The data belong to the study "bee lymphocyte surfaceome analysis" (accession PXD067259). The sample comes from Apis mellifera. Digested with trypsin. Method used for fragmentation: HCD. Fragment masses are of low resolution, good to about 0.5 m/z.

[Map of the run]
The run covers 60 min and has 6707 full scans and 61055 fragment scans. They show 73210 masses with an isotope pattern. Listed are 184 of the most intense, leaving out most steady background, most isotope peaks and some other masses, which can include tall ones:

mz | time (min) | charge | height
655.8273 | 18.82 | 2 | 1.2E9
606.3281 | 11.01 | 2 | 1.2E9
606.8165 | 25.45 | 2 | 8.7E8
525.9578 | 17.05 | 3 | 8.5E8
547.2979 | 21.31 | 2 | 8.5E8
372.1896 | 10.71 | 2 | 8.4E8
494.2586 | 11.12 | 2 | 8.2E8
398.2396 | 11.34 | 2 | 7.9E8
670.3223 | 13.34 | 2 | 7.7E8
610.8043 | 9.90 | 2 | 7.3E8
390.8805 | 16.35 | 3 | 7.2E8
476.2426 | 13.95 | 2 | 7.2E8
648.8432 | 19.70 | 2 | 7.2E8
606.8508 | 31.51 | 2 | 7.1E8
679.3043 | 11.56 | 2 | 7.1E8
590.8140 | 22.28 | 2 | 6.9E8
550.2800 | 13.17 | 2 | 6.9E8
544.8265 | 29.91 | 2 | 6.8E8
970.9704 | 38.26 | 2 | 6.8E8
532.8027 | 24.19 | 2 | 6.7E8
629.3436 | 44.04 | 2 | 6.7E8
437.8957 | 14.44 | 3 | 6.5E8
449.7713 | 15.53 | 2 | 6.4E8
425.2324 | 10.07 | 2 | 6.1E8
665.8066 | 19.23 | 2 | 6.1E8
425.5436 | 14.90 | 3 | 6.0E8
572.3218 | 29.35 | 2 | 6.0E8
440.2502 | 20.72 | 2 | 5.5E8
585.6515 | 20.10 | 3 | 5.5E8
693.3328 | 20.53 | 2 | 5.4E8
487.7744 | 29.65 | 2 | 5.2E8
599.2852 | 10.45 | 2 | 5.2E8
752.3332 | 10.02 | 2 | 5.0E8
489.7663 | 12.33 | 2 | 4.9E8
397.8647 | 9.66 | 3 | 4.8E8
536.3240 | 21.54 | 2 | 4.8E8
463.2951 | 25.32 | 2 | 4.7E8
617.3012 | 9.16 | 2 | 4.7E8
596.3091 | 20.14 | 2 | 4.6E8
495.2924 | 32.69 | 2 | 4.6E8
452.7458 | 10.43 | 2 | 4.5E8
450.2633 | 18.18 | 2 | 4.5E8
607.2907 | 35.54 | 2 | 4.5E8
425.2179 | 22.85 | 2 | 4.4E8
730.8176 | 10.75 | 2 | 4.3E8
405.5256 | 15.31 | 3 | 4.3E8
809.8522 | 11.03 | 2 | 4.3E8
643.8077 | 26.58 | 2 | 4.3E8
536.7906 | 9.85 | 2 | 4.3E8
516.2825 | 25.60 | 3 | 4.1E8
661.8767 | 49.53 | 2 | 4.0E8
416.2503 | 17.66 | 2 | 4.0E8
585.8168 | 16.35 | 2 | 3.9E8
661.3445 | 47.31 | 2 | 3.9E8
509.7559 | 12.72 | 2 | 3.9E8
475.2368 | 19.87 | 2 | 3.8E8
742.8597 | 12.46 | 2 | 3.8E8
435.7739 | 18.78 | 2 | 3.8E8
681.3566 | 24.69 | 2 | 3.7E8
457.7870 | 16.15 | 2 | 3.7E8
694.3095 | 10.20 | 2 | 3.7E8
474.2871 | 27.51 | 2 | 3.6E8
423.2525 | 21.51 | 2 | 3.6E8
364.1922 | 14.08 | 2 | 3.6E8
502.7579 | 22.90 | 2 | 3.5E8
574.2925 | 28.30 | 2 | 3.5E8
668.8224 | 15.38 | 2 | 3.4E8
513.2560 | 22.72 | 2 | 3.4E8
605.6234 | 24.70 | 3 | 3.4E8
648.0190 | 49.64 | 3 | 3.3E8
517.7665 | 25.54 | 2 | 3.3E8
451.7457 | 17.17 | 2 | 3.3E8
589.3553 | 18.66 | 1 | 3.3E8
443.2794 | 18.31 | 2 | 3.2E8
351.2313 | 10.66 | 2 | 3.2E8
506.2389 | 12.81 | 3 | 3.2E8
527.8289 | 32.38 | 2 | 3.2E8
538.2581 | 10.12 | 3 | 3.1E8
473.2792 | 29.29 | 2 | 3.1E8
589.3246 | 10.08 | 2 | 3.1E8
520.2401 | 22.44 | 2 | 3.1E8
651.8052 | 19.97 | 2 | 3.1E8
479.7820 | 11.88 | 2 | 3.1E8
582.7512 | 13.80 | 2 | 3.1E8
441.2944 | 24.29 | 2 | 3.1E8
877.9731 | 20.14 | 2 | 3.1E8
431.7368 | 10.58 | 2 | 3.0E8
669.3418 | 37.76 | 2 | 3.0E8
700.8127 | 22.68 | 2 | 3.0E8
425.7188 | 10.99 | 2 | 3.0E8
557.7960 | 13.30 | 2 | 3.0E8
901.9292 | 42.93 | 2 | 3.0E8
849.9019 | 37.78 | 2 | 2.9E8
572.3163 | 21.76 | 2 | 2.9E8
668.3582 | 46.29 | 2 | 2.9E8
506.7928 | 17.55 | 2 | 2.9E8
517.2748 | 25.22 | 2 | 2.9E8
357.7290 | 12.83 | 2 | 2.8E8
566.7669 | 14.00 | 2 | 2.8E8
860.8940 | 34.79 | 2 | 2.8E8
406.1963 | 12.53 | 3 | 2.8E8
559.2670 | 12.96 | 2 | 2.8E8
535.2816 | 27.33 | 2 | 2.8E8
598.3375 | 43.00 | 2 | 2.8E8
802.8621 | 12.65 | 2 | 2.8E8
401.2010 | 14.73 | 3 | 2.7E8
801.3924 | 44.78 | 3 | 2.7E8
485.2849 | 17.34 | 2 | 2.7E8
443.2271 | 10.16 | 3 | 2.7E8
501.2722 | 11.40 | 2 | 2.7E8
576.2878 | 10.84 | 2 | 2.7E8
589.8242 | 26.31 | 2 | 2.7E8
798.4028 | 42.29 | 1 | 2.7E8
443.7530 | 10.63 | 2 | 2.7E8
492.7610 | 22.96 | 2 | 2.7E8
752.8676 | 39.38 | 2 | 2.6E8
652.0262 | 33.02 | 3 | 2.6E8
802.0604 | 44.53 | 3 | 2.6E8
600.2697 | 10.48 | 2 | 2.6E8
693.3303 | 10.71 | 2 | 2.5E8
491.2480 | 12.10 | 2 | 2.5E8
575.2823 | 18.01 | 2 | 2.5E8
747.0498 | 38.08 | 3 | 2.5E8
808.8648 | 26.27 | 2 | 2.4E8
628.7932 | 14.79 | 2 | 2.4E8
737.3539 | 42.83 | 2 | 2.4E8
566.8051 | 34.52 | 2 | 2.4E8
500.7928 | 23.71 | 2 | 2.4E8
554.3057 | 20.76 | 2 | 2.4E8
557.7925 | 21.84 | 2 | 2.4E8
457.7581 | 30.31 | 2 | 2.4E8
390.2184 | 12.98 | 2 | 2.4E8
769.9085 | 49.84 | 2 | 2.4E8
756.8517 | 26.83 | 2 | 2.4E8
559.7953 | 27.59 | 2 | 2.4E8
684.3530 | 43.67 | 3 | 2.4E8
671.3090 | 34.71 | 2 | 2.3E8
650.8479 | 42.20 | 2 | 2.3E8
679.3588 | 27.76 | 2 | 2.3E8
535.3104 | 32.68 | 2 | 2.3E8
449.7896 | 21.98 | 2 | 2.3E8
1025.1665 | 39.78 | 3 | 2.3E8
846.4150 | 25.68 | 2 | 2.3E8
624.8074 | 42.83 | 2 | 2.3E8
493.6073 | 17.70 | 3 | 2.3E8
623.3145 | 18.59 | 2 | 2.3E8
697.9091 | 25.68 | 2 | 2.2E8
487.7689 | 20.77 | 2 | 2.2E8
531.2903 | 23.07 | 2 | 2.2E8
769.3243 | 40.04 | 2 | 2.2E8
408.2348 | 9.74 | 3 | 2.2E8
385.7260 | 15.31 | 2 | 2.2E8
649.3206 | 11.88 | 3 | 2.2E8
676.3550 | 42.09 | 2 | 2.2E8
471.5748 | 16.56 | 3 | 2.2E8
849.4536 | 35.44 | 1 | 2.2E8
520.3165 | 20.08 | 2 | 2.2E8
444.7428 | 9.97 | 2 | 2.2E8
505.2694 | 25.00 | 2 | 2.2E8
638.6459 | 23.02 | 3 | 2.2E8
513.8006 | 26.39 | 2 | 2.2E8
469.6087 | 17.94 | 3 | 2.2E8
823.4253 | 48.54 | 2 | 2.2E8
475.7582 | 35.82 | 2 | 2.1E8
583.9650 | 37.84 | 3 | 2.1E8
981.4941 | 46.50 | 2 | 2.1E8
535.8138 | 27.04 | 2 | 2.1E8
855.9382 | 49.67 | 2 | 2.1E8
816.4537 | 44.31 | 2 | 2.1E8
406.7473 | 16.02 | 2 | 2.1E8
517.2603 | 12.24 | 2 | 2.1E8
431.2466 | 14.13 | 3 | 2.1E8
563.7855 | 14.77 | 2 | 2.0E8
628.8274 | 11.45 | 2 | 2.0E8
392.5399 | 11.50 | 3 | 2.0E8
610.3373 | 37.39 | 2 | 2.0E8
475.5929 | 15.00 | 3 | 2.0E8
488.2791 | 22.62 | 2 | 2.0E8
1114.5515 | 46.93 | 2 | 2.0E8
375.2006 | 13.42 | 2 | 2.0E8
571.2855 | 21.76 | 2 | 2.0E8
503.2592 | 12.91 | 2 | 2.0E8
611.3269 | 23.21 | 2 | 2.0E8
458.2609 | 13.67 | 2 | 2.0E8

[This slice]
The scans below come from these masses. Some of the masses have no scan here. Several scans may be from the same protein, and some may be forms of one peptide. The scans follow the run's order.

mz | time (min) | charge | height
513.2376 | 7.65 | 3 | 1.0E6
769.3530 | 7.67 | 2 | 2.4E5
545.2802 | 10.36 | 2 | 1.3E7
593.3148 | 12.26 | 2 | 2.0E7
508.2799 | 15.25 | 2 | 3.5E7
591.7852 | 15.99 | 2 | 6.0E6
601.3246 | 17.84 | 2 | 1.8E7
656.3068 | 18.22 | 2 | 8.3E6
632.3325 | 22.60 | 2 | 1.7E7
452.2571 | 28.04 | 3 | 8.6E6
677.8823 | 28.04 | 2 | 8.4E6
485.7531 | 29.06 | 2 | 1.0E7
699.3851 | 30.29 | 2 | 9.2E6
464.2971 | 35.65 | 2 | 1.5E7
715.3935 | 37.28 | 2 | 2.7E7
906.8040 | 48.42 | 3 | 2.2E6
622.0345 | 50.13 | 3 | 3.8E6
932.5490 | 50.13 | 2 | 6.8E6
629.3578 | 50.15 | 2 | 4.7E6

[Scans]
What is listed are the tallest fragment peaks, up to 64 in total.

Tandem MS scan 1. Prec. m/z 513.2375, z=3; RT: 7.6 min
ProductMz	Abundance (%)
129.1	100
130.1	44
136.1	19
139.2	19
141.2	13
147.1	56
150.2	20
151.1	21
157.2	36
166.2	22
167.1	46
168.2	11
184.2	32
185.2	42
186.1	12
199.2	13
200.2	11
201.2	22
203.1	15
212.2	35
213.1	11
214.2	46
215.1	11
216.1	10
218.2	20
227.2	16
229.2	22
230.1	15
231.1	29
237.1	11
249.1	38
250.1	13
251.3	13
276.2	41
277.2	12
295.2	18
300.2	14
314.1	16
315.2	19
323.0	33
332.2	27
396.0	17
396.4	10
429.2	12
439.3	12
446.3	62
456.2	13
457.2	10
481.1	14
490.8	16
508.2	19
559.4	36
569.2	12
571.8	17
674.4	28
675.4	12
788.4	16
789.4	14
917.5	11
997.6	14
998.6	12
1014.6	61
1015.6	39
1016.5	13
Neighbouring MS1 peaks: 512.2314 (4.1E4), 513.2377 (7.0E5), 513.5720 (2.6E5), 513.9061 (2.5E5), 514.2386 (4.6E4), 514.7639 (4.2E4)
Candidate: TM(ox)M(ox)KPENDLNNAK
Certainty: very high, 99%
Marked peaks: 147.1 -> y1 | 218.2 -> y2 | 332.2 -> y3 | 446.3 -> y4 | 559.4 -> y5 | 674.4 -> y6 | 788.4 -> y7 | 917.5 -> y8 | 1014.6 -> y9 | 508.2 -> y9^2 | 571.8 -> y10^2 | 249.1 -> b2 | 129.1 -> y1-H2O | 201.2 -> y2-NH3 | 315.2 -> y3-NH3 | 429.2 -> y4-NH3 | 997.6 -> y9-NH3 | 231.1 -> b2-H2O | 675.4 -> y6 isotope | 1015.6 -> y9 isotope

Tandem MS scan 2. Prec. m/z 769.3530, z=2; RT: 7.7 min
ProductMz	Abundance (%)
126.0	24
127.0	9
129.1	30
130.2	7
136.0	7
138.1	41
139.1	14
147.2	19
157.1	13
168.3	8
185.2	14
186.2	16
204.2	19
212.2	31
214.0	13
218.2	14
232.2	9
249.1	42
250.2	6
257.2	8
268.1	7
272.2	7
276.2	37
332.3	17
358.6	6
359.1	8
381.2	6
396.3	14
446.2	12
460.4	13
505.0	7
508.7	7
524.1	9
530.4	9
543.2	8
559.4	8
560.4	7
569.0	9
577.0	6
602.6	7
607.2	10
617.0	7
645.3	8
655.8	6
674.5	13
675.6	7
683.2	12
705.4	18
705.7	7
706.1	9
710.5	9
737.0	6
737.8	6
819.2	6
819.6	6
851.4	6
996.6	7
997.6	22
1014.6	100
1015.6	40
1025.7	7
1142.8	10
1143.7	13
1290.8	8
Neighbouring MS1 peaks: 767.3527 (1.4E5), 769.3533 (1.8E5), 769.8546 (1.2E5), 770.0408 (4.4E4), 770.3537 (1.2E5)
Same neutral mass as scan 1, in a different charge state and at about the same time. Recurring here: scan 1's b2, y1, y2, y3, y4, y5, y6 and y9.
Candidate: TM(ox)M(ox)KPENDLNNAK
Certainty: very high, 99%
Marked peaks: 147.2 -> y1 | 218.2 -> y2 | 332.3 -> y3 | 446.2 -> y4 | 559.4 -> y5 | 674.5 -> y6 | 1014.6 -> y9 | 1142.8 -> y10 | 645.3 -> y11^2 | 249.1 -> b2 | 396.3 -> b3 | 129.1 -> y1-H2O | 996.6 -> y9-H2O | 997.6 -> y9-NH3 | 675.6 -> y6 isotope | 1015.6 -> y9 isotope

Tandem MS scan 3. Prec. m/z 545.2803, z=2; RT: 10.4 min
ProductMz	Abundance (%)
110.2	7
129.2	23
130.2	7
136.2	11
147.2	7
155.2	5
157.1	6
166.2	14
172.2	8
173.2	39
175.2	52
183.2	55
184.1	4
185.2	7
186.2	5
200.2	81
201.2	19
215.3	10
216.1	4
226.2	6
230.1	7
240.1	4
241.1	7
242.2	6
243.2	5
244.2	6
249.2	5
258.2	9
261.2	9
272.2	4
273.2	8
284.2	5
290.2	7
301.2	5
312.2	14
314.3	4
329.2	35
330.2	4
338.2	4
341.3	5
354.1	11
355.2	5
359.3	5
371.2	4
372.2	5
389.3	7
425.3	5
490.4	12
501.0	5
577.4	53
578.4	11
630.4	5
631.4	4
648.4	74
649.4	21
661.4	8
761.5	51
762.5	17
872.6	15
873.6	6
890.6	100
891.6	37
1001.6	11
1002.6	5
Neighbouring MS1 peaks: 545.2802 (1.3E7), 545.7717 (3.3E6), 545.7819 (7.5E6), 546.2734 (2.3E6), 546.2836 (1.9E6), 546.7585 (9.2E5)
Candidate: AQELASTVDR
Certainty: very high, 99%
Marked peaks: 175.2 -> y1 | 290.2 -> y2 | 389.3 -> y3 | 490.4 -> y4 | 577.4 -> y5 | 648.4 -> y6 | 761.5 -> y7 | 890.6 -> y8 | 200.2 -> b2 | 329.2 -> b3 | 157.1 -> y1-H2O | 272.2 -> y2-H2O | 273.2 -> y2-NH3 | 371.2 -> y3-H2O | 372.2 -> y3-NH3 | 630.4 -> y6-H2O | 872.6 -> y8-H2O | 1001.6 -> y9-NH3 | 183.2 -> b2-NH3 | 312.2 -> b3-NH3 | 425.3 -> b4-NH3 | 172.2 -> a2 | 301.2 -> a3 | 578.4 -> y5 isotope | 649.4 -> y6 isotope | 762.5 -> y7 isotope | 891.6 -> y8 isotope | 1002.6 -> y9-NH3 isotope

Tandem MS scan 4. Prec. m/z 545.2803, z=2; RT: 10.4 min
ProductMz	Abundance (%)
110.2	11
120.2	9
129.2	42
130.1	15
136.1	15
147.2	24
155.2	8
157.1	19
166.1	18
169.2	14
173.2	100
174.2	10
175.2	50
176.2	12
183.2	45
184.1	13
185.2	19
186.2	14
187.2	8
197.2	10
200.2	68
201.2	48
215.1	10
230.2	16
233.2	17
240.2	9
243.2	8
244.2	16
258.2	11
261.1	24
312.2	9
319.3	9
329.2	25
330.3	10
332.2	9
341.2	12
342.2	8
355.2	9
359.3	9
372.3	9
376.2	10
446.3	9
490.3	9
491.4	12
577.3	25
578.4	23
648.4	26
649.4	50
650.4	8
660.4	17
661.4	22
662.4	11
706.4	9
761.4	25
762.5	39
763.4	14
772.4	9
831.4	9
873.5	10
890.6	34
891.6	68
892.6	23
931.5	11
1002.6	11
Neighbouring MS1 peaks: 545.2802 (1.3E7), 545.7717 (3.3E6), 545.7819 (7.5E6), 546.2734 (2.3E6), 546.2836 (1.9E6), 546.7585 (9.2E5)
The same precursor as scan 3 and at about the same time. Shared peaks include scan 3's b2, b3, y1, y4, y5, y6, y7 and y8.
Candidate: AQELASTVDR
Certainty: very high, 99%
Marked peaks: 175.2 -> y1 | 490.3 -> y4 | 577.3 -> y5 | 648.4 -> y6 | 761.4 -> y7 | 890.6 -> y8 | 200.2 -> b2 | 329.2 -> b3 | 873.5 -> y8-NH3 | 183.2 -> b2-NH3 | 312.2 -> b3-NH3 | 372.3 -> y3-NH3 or y7-H2O^2

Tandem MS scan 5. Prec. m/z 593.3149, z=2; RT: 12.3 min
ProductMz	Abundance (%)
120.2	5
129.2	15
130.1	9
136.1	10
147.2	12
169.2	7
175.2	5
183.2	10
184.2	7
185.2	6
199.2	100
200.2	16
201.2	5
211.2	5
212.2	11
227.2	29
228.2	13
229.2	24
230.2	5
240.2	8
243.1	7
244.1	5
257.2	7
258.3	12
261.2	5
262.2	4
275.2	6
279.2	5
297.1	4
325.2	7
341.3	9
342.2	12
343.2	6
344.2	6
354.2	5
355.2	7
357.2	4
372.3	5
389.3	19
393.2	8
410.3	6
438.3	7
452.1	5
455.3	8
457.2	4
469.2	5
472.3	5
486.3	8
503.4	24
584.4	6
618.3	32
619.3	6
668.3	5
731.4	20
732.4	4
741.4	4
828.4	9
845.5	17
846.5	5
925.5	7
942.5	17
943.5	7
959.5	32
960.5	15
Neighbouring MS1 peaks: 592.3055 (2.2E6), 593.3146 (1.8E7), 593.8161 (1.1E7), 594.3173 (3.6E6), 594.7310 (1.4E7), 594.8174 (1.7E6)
Candidate: LLNNLDNNQK
Certainty: very high, 99%
Marked peaks: 147.2 -> y1 | 275.2 -> y2 | 389.3 -> y3 | 503.4 -> y4 | 618.3 -> y5 | 731.4 -> y6 | 845.5 -> y7 | 959.5 -> y8 | 227.2 -> b2 | 341.3 -> b3 | 455.3 -> b4 | 129.2 -> y1-H2O | 257.2 -> y2-H2O | 258.3 -> y2-NH3 | 372.3 -> y3-NH3 | 486.3 -> y4-NH3 | 828.4 -> y7-NH3 | 942.5 -> y8-NH3 | 438.3 -> b4-NH3 | 199.2 -> a2 | 584.4 -> precursor-H2O^2 | 619.3 -> y5 isotope | 732.4 -> y6 isotope | 846.5 -> y7 isotope | 943.5 -> y8-NH3 isotope | 960.5 -> y8 isotope

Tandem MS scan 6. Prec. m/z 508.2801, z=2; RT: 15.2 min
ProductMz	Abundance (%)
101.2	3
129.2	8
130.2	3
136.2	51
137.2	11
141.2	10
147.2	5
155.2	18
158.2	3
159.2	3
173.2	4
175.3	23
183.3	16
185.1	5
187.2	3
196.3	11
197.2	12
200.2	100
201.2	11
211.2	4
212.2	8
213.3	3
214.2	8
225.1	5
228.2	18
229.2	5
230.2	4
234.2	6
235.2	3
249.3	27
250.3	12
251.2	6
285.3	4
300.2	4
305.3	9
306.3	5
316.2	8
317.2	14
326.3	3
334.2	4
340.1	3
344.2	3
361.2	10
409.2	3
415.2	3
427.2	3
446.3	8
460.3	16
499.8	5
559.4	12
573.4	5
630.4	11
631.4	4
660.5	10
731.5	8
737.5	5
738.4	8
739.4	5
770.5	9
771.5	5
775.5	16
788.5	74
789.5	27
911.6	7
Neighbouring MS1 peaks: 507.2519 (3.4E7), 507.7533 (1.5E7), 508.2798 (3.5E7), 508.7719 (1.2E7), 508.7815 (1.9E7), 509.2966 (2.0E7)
Candidate: NIGTAIEAAR
Certainty: very high, 99%
Marked peaks: 175.3 -> y1 | 317.2 -> y3 | 446.3 -> y4 | 559.4 -> y5 | 630.4 -> y6 | 731.5 -> y7 | 788.5 -> y8 | 228.2 -> b2 | 285.3 -> b3 | 158.2 -> y1-NH3 | 300.2 -> y3-NH3 | 211.2 -> b2-NH3 | 200.2 -> a2 | 770.5 -> b8 or y8-H2O | 631.4 -> y6 isotope | 789.5 -> y8 isotope

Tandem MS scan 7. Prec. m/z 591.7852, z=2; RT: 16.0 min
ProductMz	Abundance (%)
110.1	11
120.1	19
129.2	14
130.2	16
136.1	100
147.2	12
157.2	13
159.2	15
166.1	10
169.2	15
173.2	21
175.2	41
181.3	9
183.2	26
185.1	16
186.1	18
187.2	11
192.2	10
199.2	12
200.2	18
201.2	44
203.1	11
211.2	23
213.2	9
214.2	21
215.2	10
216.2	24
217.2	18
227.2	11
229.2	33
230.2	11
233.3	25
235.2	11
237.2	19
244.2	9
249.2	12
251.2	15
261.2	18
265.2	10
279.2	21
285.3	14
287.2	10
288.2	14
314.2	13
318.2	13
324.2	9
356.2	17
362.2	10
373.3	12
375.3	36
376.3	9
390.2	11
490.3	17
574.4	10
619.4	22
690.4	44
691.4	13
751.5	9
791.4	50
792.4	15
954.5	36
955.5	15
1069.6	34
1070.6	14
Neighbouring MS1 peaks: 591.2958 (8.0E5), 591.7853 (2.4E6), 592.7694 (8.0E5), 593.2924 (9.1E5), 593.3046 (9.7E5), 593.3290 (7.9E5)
Candidate: IDYTAEDSIR
Certainty: very high, 99%
Marked peaks: 175.2 -> y1 | 288.2 -> y2 | 375.3 -> y3 | 490.3 -> y4 | 619.4 -> y5 | 690.4 -> y6 | 791.4 -> y7 | 954.5 -> y8 | 1069.6 -> y9 | 229.2 -> b2 | 157.2 -> y1-H2O | 211.2 -> b2-H2O | 201.2 -> a2 | 136.1 -> imm Y | 376.3 -> y3 isotope | 691.4 -> y6 isotope | 792.4 -> y7 isotope | 955.5 -> y8 isotope | 1070.6 -> y9 isotope

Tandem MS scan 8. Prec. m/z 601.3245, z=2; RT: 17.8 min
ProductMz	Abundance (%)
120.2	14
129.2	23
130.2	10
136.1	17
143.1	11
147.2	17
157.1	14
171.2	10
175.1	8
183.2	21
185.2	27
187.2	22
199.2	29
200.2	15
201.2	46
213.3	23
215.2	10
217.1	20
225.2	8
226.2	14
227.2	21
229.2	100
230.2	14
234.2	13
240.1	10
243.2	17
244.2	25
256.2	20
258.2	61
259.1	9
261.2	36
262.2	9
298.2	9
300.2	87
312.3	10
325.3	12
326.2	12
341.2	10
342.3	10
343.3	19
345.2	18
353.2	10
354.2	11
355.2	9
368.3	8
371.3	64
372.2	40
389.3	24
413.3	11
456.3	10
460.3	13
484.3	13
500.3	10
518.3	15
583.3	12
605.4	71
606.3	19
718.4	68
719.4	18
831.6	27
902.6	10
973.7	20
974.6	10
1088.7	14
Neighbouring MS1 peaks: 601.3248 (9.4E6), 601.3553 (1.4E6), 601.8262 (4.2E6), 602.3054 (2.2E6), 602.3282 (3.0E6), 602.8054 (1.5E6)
Candidate: IDAALISEQNK
Certainty: very high, 99%
Marked peaks: 147.2 -> y1 | 261.2 -> y2 | 389.3 -> y3 | 518.3 -> y4 | 605.4 -> y5 | 718.4 -> y6 | 831.6 -> y7 | 902.6 -> y8 | 973.7 -> y9 | 1088.7 -> y10 | 229.2 -> b2 | 300.2 -> b3 | 371.3 -> b4 | 484.3 -> b5 | 129.2 -> y1-H2O | 243.2 -> y2-H2O | 244.2 -> y2-NH3 | 500.3 -> y4-H2O | 353.2 -> b4-H2O | 201.2 -> a2 | 343.3 -> a4 | 456.3 -> a5 | 606.3 -> y5 isotope | 719.4 -> y6 isotope | 974.6 -> y9 isotope

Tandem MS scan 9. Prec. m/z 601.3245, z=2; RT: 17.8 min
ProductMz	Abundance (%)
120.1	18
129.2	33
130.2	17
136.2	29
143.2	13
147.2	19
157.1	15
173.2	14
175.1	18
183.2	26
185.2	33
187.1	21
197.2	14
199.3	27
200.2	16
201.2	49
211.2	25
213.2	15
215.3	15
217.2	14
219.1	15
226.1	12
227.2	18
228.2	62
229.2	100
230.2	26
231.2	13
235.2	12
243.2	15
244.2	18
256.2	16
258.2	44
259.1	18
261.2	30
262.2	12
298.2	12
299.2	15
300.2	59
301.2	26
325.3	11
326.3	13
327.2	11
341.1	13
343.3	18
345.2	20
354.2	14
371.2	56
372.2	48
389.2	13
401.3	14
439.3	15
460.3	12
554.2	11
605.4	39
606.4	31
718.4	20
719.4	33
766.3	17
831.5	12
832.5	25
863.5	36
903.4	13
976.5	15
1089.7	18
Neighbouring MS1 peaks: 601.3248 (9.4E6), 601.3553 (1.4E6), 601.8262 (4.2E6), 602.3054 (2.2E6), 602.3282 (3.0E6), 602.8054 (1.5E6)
Same precursor as scan 8 and at about the same time. Shared peaks include scan 8's b3, b4, y1, y2, y3, y5, y6 and y7.
Candidate: IDAALISEQNK
Certainty: very high, 99%
Marked peaks: 147.2 -> y1 | 261.2 -> y2 | 389.2 -> y3 | 605.4 -> y5 | 718.4 -> y6 | 831.5 -> y7 | 229.2 -> b2 | 300.2 -> b3 | 371.2 -> b4 | 129.2 -> y1-H2O | 243.2 -> y2-H2O | 244.2 -> y2-NH3 | 211.2 -> b2-H2O | 201.2 -> a2 | 343.3 -> a4

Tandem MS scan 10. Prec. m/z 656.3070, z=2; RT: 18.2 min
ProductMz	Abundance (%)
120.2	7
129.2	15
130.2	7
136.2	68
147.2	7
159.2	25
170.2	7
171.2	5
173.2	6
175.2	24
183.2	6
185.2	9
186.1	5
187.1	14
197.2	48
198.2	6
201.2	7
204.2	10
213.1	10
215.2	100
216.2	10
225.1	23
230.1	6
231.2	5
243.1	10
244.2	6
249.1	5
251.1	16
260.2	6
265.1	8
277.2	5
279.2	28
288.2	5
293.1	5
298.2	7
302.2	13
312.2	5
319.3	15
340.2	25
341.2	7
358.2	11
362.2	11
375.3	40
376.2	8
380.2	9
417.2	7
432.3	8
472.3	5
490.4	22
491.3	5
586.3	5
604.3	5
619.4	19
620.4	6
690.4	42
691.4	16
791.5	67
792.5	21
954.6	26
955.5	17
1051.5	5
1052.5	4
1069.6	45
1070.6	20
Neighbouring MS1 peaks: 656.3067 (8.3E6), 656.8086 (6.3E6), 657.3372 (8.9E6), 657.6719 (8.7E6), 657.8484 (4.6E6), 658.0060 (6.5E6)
Compared with scan 7, this peptide measures about 129.04 Da heavier. Recurring here: that scan's y2, y3, y4, y5, y6, y7, y8 and y9. Moved by the same mass: scan 7's b2 to 358.2 (b3 here).
Candidate: EIDYTAEDSIR
Certainty: very high, 99%
Marked peaks: 175.2 -> y1 | 288.2 -> y2 | 375.3 -> y3 | 490.4 -> y4 | 619.4 -> y5 | 690.4 -> y6 | 791.5 -> y7 | 954.6 -> y8 | 1069.6 -> y9 | 243.1 -> b2 | 358.2 -> b3 | 472.3 -> y4-H2O | 1051.5 -> y9-H2O | 225.1 -> b2-H2O | 340.2 -> b3-H2O | 604.3 -> b5-H2O | 215.2 -> a2 | 136.2 -> imm Y | 376.2 -> y3 isotope | 491.3 -> y4 isotope | 620.4 -> y5 isotope | 691.4 -> y6 isotope | 792.5 -> y7 isotope | 955.5 -> y8 isotope | 1070.6 -> y9 isotope

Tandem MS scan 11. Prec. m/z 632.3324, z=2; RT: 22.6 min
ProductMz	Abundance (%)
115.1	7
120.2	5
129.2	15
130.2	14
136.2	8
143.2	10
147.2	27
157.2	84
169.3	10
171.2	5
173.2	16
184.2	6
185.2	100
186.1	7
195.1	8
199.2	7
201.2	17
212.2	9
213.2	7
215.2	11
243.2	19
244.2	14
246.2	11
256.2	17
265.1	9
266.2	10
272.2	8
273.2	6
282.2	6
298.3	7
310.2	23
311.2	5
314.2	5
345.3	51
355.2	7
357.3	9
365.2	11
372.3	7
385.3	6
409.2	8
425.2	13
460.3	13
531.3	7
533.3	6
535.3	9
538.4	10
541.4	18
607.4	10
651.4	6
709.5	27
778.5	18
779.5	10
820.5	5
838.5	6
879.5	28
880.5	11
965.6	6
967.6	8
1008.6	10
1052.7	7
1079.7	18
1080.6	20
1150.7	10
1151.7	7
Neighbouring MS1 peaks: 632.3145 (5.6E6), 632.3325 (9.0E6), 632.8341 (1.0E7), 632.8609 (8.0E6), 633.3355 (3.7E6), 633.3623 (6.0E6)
Candidate: IAAETGNFDVVK
Certainty: very high, 99%
Marked peaks: 147.2 -> y1 | 246.2 -> y2 | 345.3 -> y3 | 460.3 -> y4 | 607.4 -> y5 | 778.5 -> y7 | 879.5 -> y8 | 1008.6 -> y9 | 1079.7 -> y10 | 1150.7 -> y11 | 185.2 -> b2 | 256.2 -> b3 | 385.3 -> b4 | 129.2 -> y1-H2O | 531.3 -> y10-H2O^2 | 157.2 -> a2 | 357.3 -> a4 | 120.2 -> imm F | 779.5 -> y7 isotope | 880.5 -> y8 isotope | 1151.7 -> y11 isotope

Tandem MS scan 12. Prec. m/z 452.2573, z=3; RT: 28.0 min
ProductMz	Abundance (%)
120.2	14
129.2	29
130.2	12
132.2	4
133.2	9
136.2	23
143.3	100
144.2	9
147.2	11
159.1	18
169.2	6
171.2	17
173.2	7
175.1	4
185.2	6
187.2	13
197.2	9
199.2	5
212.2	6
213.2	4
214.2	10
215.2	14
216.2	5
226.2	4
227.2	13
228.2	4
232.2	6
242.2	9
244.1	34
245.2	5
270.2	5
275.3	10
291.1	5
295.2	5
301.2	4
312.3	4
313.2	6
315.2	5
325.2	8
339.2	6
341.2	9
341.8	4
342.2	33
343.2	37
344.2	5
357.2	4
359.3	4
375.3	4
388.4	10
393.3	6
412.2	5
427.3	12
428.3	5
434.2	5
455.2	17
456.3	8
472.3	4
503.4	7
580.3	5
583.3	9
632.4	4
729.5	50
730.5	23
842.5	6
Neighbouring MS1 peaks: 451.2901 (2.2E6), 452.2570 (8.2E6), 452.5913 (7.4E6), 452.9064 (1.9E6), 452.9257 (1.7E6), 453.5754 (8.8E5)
Candidate: GIVDQIPEDLKK
Certainty: very high, 99%
Marked peaks: 147.2 -> y1 | 275.3 -> y2 | 388.4 -> y3 | 503.4 -> y4 | 632.4 -> y5 | 729.5 -> y6 | 244.1 -> y6^3 | 842.5 -> y7 | 171.2 -> b2 | 270.2 -> b3 | 129.2 -> y1-H2O | 143.3 -> a2 | 242.2 -> a3 | 730.5 -> y6 isotope

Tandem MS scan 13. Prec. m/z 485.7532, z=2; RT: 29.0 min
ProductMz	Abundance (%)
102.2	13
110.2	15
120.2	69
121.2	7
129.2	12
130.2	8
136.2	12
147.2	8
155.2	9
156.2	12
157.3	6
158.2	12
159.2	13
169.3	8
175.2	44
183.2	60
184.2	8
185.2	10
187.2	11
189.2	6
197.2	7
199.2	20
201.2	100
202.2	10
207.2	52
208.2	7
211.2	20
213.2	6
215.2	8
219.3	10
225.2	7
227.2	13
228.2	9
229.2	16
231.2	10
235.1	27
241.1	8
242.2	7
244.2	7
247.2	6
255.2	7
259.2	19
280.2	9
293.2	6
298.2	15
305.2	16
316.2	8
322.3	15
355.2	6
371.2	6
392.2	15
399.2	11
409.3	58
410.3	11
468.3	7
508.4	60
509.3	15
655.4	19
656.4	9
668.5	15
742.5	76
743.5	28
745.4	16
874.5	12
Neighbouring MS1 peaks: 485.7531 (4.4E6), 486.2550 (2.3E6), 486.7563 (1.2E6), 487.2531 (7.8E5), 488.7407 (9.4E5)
Candidate: EVSFVSFR
Certainty: very high, 99%
Marked peaks: 175.2 -> y1 | 322.3 -> y2 | 409.3 -> y3 | 508.4 -> y4 | 655.4 -> y5 | 742.5 -> y6 | 229.2 -> b2 | 316.2 -> b3 | 305.2 -> y2-NH3 | 392.2 -> y3-NH3 | 211.2 -> b2-H2O | 298.2 -> b3-H2O | 102.2 -> a1 | 201.2 -> a2 | 120.2 -> imm F | 410.3 -> y3 isotope | 509.3 -> y4 isotope | 656.4 -> y5 isotope | 743.5 -> y6 isotope

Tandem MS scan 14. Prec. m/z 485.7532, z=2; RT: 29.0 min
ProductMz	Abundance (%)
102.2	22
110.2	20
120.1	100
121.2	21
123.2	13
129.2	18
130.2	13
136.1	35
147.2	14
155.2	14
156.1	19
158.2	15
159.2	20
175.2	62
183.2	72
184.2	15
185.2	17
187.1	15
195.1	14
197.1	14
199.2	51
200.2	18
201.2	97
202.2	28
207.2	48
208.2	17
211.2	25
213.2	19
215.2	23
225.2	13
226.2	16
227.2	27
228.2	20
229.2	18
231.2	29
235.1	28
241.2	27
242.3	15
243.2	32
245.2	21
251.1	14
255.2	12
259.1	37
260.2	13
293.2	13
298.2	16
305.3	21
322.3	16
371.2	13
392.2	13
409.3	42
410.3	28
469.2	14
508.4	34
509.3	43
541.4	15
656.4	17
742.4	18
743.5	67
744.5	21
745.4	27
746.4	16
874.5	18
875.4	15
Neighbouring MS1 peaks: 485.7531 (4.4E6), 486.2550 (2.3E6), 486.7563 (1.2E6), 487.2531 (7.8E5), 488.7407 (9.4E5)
The same precursor as scan 13 and at about the same time. The peaks in common include that scan's y1, y2, y3, y4 and y6.
Candidate: EVSFVSFR
Certainty: high, 95%
Marked peaks: 175.2 -> y1 | 322.3 -> y2 | 409.3 -> y3 | 508.4 -> y4 | 742.4 -> y6 | 158.2 -> y1-NH3 | 305.3 -> y2-NH3 | 392.2 -> y3-NH3 | 211.2 -> b2-H2O | 298.2 -> b3-H2O | 102.2 -> a1 | 201.2 -> a2 | 120.1 -> imm F

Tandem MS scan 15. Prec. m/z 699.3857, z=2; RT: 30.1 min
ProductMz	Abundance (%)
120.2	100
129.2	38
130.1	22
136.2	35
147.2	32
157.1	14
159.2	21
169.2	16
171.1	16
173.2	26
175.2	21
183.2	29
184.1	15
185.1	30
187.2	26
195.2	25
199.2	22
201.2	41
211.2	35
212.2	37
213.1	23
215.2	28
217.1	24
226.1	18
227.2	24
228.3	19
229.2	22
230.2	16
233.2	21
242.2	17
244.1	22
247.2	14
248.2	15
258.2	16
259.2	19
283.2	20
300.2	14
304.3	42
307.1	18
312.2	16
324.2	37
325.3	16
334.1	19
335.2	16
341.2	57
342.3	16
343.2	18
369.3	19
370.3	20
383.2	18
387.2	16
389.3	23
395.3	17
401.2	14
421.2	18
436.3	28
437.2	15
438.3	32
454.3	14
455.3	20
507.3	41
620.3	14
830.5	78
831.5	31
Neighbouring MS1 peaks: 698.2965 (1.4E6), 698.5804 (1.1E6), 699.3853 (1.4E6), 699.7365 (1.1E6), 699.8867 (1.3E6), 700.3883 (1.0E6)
Candidate: NPENLPLLATSTK
Certainty: very high, 99%
Marked peaks: 147.2 -> y1 | 248.2 -> y2 | 335.2 -> y3 | 436.3 -> y4 | 507.3 -> y5 | 620.3 -> y6 | 830.5 -> y8 | 212.2 -> b2 | 341.2 -> b3 | 455.3 -> b4 | 129.2 -> y1-H2O | 195.2 -> b2-NH3 | 324.2 -> b3-NH3 | 438.3 -> b4-NH3 | 831.5 -> y8 isotope

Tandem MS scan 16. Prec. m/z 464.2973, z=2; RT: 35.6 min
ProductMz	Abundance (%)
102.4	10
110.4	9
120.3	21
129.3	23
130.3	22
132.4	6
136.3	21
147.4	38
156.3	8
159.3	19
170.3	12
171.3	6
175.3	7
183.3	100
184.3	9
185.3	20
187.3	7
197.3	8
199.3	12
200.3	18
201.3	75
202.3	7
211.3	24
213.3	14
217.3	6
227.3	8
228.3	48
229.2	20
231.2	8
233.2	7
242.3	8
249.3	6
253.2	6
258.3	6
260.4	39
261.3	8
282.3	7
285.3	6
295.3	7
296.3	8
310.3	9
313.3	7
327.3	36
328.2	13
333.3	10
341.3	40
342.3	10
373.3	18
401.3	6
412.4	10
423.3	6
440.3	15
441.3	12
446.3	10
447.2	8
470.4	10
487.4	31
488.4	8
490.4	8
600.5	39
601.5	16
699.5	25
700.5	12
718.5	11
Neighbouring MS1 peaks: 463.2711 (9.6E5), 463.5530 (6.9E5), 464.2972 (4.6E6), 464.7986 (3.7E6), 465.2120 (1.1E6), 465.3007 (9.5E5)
Candidate: EVVLNLLK
Certainty: high, 95%
Marked peaks: 147.4 -> y1 | 260.4 -> y2 | 373.3 -> y3 | 487.4 -> y4 | 600.5 -> y5 | 699.5 -> y6 | 229.2 -> b2 | 242.3 -> y2-H2O | 470.4 -> y4-NH3 | 310.3 -> b3-H2O | 423.3 -> b4-H2O | 201.3 -> a2 | 488.4 -> y4 isotope | 601.5 -> y5 isotope | 700.5 -> y6 isotope

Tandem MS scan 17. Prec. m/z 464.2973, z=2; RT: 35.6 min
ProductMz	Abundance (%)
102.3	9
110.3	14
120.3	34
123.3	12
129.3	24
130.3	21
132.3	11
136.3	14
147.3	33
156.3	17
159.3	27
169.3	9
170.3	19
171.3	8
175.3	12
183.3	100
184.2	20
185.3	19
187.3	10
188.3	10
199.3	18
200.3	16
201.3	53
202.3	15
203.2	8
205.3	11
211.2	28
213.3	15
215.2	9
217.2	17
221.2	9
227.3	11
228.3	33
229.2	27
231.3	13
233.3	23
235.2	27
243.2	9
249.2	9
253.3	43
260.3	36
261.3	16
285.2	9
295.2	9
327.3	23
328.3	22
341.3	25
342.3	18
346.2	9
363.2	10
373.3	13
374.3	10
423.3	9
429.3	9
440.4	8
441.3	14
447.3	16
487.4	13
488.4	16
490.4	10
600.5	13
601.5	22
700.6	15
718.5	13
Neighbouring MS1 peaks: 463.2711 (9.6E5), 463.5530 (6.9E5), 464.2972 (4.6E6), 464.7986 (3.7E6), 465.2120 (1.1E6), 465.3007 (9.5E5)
The same precursor as scan 16 and at about the same time. Shared peaks include that scan's y1, y2, y3, y4 and y5.
Candidate: EVVLNLLK
Certainty: high, 90%
Marked peaks: 147.3 -> y1 | 260.3 -> y2 | 373.3 -> y3 | 487.4 -> y4 | 600.5 -> y5 | 441.3 -> b4 | 211.2 -> b2-H2O | 423.3 -> b4-H2O | 201.3 -> a2

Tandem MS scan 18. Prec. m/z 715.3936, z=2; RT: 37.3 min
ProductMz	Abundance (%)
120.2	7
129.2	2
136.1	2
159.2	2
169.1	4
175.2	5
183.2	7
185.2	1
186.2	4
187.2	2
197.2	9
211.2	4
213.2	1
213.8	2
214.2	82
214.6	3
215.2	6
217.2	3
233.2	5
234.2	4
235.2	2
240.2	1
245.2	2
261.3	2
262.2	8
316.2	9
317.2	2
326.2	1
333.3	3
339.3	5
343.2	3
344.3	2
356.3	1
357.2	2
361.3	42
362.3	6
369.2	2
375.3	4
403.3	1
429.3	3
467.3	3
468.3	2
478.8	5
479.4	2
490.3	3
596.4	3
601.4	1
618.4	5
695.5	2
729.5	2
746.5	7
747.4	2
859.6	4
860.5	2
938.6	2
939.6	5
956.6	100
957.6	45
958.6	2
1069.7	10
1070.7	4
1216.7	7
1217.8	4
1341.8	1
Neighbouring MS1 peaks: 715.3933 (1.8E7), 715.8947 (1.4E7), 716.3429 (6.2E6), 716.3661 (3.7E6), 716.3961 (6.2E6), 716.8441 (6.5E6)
Candidate: VNFLPLQQEVSR
Certainty: high, 95%
Marked peaks: 175.2 -> y1 | 262.2 -> y2 | 490.3 -> y4 | 618.4 -> y5 | 746.5 -> y6 | 859.6 -> y7 | 956.6 -> y8 | 478.8 -> y8^2 | 1069.7 -> y9 | 1216.7 -> y10 | 214.2 -> b2 | 245.2 -> y2-NH3 | 729.5 -> y6-NH3 | 938.6 -> y8-H2O | 939.6 -> y8-NH3 | 197.2 -> b2-NH3 | 186.2 -> a2 | 333.3 -> a3 | 361.3 -> y3 or b3 | 120.2 -> imm F | 747.4 -> y6 isotope | 860.5 -> y7 isotope | 957.6 -> y8 isotope | 1070.7 -> y9 isotope | 1217.8 -> y10 isotope

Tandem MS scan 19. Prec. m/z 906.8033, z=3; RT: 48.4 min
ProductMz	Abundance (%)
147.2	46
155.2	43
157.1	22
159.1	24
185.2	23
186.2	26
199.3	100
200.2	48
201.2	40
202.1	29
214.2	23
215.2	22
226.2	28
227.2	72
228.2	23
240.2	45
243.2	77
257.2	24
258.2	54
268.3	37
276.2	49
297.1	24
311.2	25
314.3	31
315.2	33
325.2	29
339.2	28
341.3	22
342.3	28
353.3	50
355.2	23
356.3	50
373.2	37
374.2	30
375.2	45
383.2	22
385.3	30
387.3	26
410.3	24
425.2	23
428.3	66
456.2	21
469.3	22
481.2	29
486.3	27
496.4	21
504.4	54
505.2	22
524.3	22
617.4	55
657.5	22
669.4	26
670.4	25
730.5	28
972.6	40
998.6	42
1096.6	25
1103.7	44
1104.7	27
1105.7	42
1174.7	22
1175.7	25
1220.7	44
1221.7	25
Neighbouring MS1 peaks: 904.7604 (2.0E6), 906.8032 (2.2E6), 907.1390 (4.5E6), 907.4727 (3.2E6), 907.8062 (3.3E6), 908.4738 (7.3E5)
Candidate: ILSNIQTSSSTVAQNAMNQIIEVEK
Certainty: very high, 99%
Marked peaks: 147.2 -> y1 | 276.2 -> y2 | 375.2 -> y3 | 504.4 -> y4 | 617.4 -> y5 | 730.5 -> y6 | 972.6 -> y8 | 1103.7 -> y9 | 1174.7 -> y10 | 227.2 -> b2 | 314.3 -> b3 | 428.3 -> b4 | 669.4 -> b6 | 486.3 -> y4-H2O | 410.3 -> b4-H2O | 524.3 -> b5-NH3 | 199.3 -> a2 | 505.2 -> y4 isotope

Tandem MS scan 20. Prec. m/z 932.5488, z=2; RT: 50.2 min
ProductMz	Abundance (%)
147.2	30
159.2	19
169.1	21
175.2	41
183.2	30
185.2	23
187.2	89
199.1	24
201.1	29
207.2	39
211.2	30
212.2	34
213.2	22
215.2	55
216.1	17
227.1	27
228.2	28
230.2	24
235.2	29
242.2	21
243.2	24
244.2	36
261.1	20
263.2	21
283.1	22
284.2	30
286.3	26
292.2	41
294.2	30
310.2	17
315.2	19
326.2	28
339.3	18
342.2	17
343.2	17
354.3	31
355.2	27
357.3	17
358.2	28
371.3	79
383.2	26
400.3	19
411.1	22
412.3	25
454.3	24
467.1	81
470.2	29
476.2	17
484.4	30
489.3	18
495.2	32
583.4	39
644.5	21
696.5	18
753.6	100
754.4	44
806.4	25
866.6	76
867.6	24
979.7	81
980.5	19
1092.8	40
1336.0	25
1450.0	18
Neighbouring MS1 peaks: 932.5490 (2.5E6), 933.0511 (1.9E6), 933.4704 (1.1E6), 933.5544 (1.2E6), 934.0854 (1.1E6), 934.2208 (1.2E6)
Candidate: TIAENDQLLIGLVIPVR
Certainty: very high, 99%
Marked peaks: 175.2 -> y1 | 371.3 -> y3 | 484.4 -> y4 | 583.4 -> y5 | 696.5 -> y6 | 753.6 -> y7 | 866.6 -> y8 | 979.7 -> y9 | 1092.8 -> y10 | 1336.0 -> y12 | 1450.0 -> y13 | 215.2 -> b2 | 286.3 -> b3 | 354.3 -> y3-NH3 | 187.2 -> a2 | 754.4 -> y7 isotope | 867.6 -> y8 isotope

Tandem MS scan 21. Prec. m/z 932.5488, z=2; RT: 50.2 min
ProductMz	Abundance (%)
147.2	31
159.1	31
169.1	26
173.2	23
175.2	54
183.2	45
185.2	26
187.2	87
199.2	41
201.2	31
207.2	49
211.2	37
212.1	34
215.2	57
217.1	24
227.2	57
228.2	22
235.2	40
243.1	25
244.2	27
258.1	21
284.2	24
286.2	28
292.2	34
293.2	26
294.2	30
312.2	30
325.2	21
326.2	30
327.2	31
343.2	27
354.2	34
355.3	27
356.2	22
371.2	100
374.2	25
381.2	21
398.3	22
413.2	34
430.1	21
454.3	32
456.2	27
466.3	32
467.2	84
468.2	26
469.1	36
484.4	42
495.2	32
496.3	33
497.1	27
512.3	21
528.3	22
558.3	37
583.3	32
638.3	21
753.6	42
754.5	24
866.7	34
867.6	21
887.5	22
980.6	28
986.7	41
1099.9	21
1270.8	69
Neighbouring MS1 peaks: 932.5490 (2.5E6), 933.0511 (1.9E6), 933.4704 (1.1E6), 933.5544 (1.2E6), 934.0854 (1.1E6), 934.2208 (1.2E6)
Same precursor as scan 20 and at about the same time. Recurring here: that scan's b2, b3, y1, y3, y4, y5, y7 and y8.
Candidate: TIAENDQLLIGLVIPVR
Certainty: very high, 99%
Marked peaks: 175.2 -> y1 | 371.2 -> y3 | 484.4 -> y4 | 583.3 -> y5 | 753.6 -> y7 | 866.7 -> y8 | 215.2 -> b2 | 286.2 -> b3 | 466.3 -> y4-H2O | 398.3 -> b4-NH3 | 512.3 -> b5-NH3 | 980.6 -> b9-H2O | 187.2 -> a2 | 258.1 -> a3 | 867.6 -> y8 isotope

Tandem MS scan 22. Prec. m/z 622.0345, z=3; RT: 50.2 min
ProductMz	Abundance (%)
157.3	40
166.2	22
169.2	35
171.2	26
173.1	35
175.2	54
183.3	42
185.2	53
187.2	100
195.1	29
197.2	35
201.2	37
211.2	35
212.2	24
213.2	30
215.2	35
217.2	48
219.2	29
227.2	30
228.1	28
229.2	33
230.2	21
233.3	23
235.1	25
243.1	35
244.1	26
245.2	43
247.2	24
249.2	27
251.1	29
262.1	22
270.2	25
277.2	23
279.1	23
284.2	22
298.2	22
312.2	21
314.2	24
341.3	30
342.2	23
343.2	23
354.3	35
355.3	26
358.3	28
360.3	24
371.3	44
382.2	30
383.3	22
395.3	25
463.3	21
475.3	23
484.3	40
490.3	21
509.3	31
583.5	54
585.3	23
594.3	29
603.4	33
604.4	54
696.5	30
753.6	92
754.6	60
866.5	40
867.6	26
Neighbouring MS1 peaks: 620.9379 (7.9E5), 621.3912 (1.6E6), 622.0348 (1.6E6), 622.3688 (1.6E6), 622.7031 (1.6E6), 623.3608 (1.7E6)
Same neutral mass as scan 20, in a different charge state and at about the same time. The peaks in common include scan 20's b2, y1, y3, y4, y5, y6, y7 and y8.
Candidate: TIAENDQLLIGLVIPVR
Certainty: very high, 99%
Marked peaks: 175.2 -> y1 | 371.3 -> y3 | 484.3 -> y4 | 583.5 -> y5 | 696.5 -> y6 | 753.6 -> y7 | 866.5 -> y8 | 490.3 -> y9^2 | 215.2 -> b2 | 197.2 -> b2-H2O | 187.2 -> a2 | 867.6 -> y8 isotope

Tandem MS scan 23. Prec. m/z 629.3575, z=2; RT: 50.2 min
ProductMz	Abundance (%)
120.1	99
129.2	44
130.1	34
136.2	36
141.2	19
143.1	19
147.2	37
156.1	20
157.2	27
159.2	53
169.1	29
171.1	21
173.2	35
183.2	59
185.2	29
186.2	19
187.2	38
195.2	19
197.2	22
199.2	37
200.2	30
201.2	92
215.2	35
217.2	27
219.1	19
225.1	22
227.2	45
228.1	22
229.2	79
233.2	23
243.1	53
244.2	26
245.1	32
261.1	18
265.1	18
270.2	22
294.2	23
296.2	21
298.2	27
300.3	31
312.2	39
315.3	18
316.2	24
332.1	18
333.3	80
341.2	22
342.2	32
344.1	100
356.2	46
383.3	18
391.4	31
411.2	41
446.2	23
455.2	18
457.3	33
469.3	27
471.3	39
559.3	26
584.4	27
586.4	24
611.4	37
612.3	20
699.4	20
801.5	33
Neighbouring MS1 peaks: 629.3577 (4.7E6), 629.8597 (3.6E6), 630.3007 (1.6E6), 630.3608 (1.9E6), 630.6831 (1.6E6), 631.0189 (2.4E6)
Candidate: LDDLLEIIWK
Certainty: very high, 99%
Marked peaks: 147.2 -> y1 | 333.3 -> y2 | 446.2 -> y3 | 559.3 -> y4 | 801.5 -> y6 | 229.2 -> b2 | 344.1 -> b3 | 457.3 -> b4 | 699.4 -> b6 | 129.2 -> y1-H2O | 315.3 -> y2-H2O | 201.2 -> a2 | 316.2 -> a3 or y2-NH3 | 159.2 -> imm W

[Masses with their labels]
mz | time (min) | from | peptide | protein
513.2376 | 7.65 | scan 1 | TM(ox)M(ox)KPENDLNNAK | Laminin subunit alpha (A0A7M7MR84)
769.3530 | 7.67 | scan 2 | TM(ox)M(ox)KPENDLNNAK | Laminin subunit alpha (A0A7M7MR84)
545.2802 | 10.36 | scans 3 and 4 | AQELASTVDR | Laminin subunit alpha (A0A7M7MR84)
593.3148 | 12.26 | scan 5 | LLNNLDNNQK | Laminin subunit alpha (A0A7M7MR84)
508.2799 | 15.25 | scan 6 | NIGTAIEAAR | Laminin subunit alpha (A0A7M7MR84)
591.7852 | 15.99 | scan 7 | IDYTAEDSIR | Laminin subunit alpha (A0A7M7MR84)
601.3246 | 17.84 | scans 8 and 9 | IDAALISEQNK | Laminin subunit alpha (A0A7M7MR84)
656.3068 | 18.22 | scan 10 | EIDYTAEDSIR | Laminin subunit alpha (A0A7M7MR84)
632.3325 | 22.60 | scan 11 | IAAETGNFDVVK | Laminin subunit alpha (A0A7M7MR84)
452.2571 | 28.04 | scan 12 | GIVDQIPEDLKK | Laminin subunit alpha (A0A7M7MR84)
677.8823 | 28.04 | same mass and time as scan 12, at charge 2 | GIVDQIPEDLKK | Laminin subunit alpha (A0A7M7MR84)
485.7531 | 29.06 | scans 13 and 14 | EVSFVSFR | Laminin subunit alpha (A0A7M7MR84)
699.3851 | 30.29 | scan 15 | NPENLPLLATSTK | Laminin subunit alpha (A0A7M7MR84)
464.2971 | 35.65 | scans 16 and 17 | EVVLNLLK | Laminin subunit alpha (A0A7M7MR84)
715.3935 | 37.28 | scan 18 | VNFLPLQQEVSR | Laminin subunit alpha (A0A7M7MR84)
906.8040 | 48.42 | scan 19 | ILSNIQTSSSTVAQNAMNQIIEVEK | Laminin subunit alpha (A0A7M7MR84)
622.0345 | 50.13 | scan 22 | TIAENDQLLIGLVIPVR | Laminin subunit alpha (A0A7M7MR84)
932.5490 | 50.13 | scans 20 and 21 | TIAENDQLLIGLVIPVR | Laminin subunit alpha (A0A7M7MR84)
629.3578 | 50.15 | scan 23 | LDDLLEIIWK | Laminin subunit alpha (A0A7M7MR84)

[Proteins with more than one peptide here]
- Scans 1, 2, 3, 4, 5, 6, 7, 8, 9, 10, 11, 12, 13, 14, 15, 16, 17, 18, 19, 20, 21, 22 and 23: 16 peptides of Laminin subunit alpha (LOC412663, A0A7M7MR84). These scans cover residues 2152-2163, 2174-2184, 2248-2255, 2300-2319, 2326-2337, 2385-2401, 2438-2447, 2476-2483, 2492-2515, 2527-2551, 2562-2573, 2608-2617 and 2663-2675 of its 3665 residues.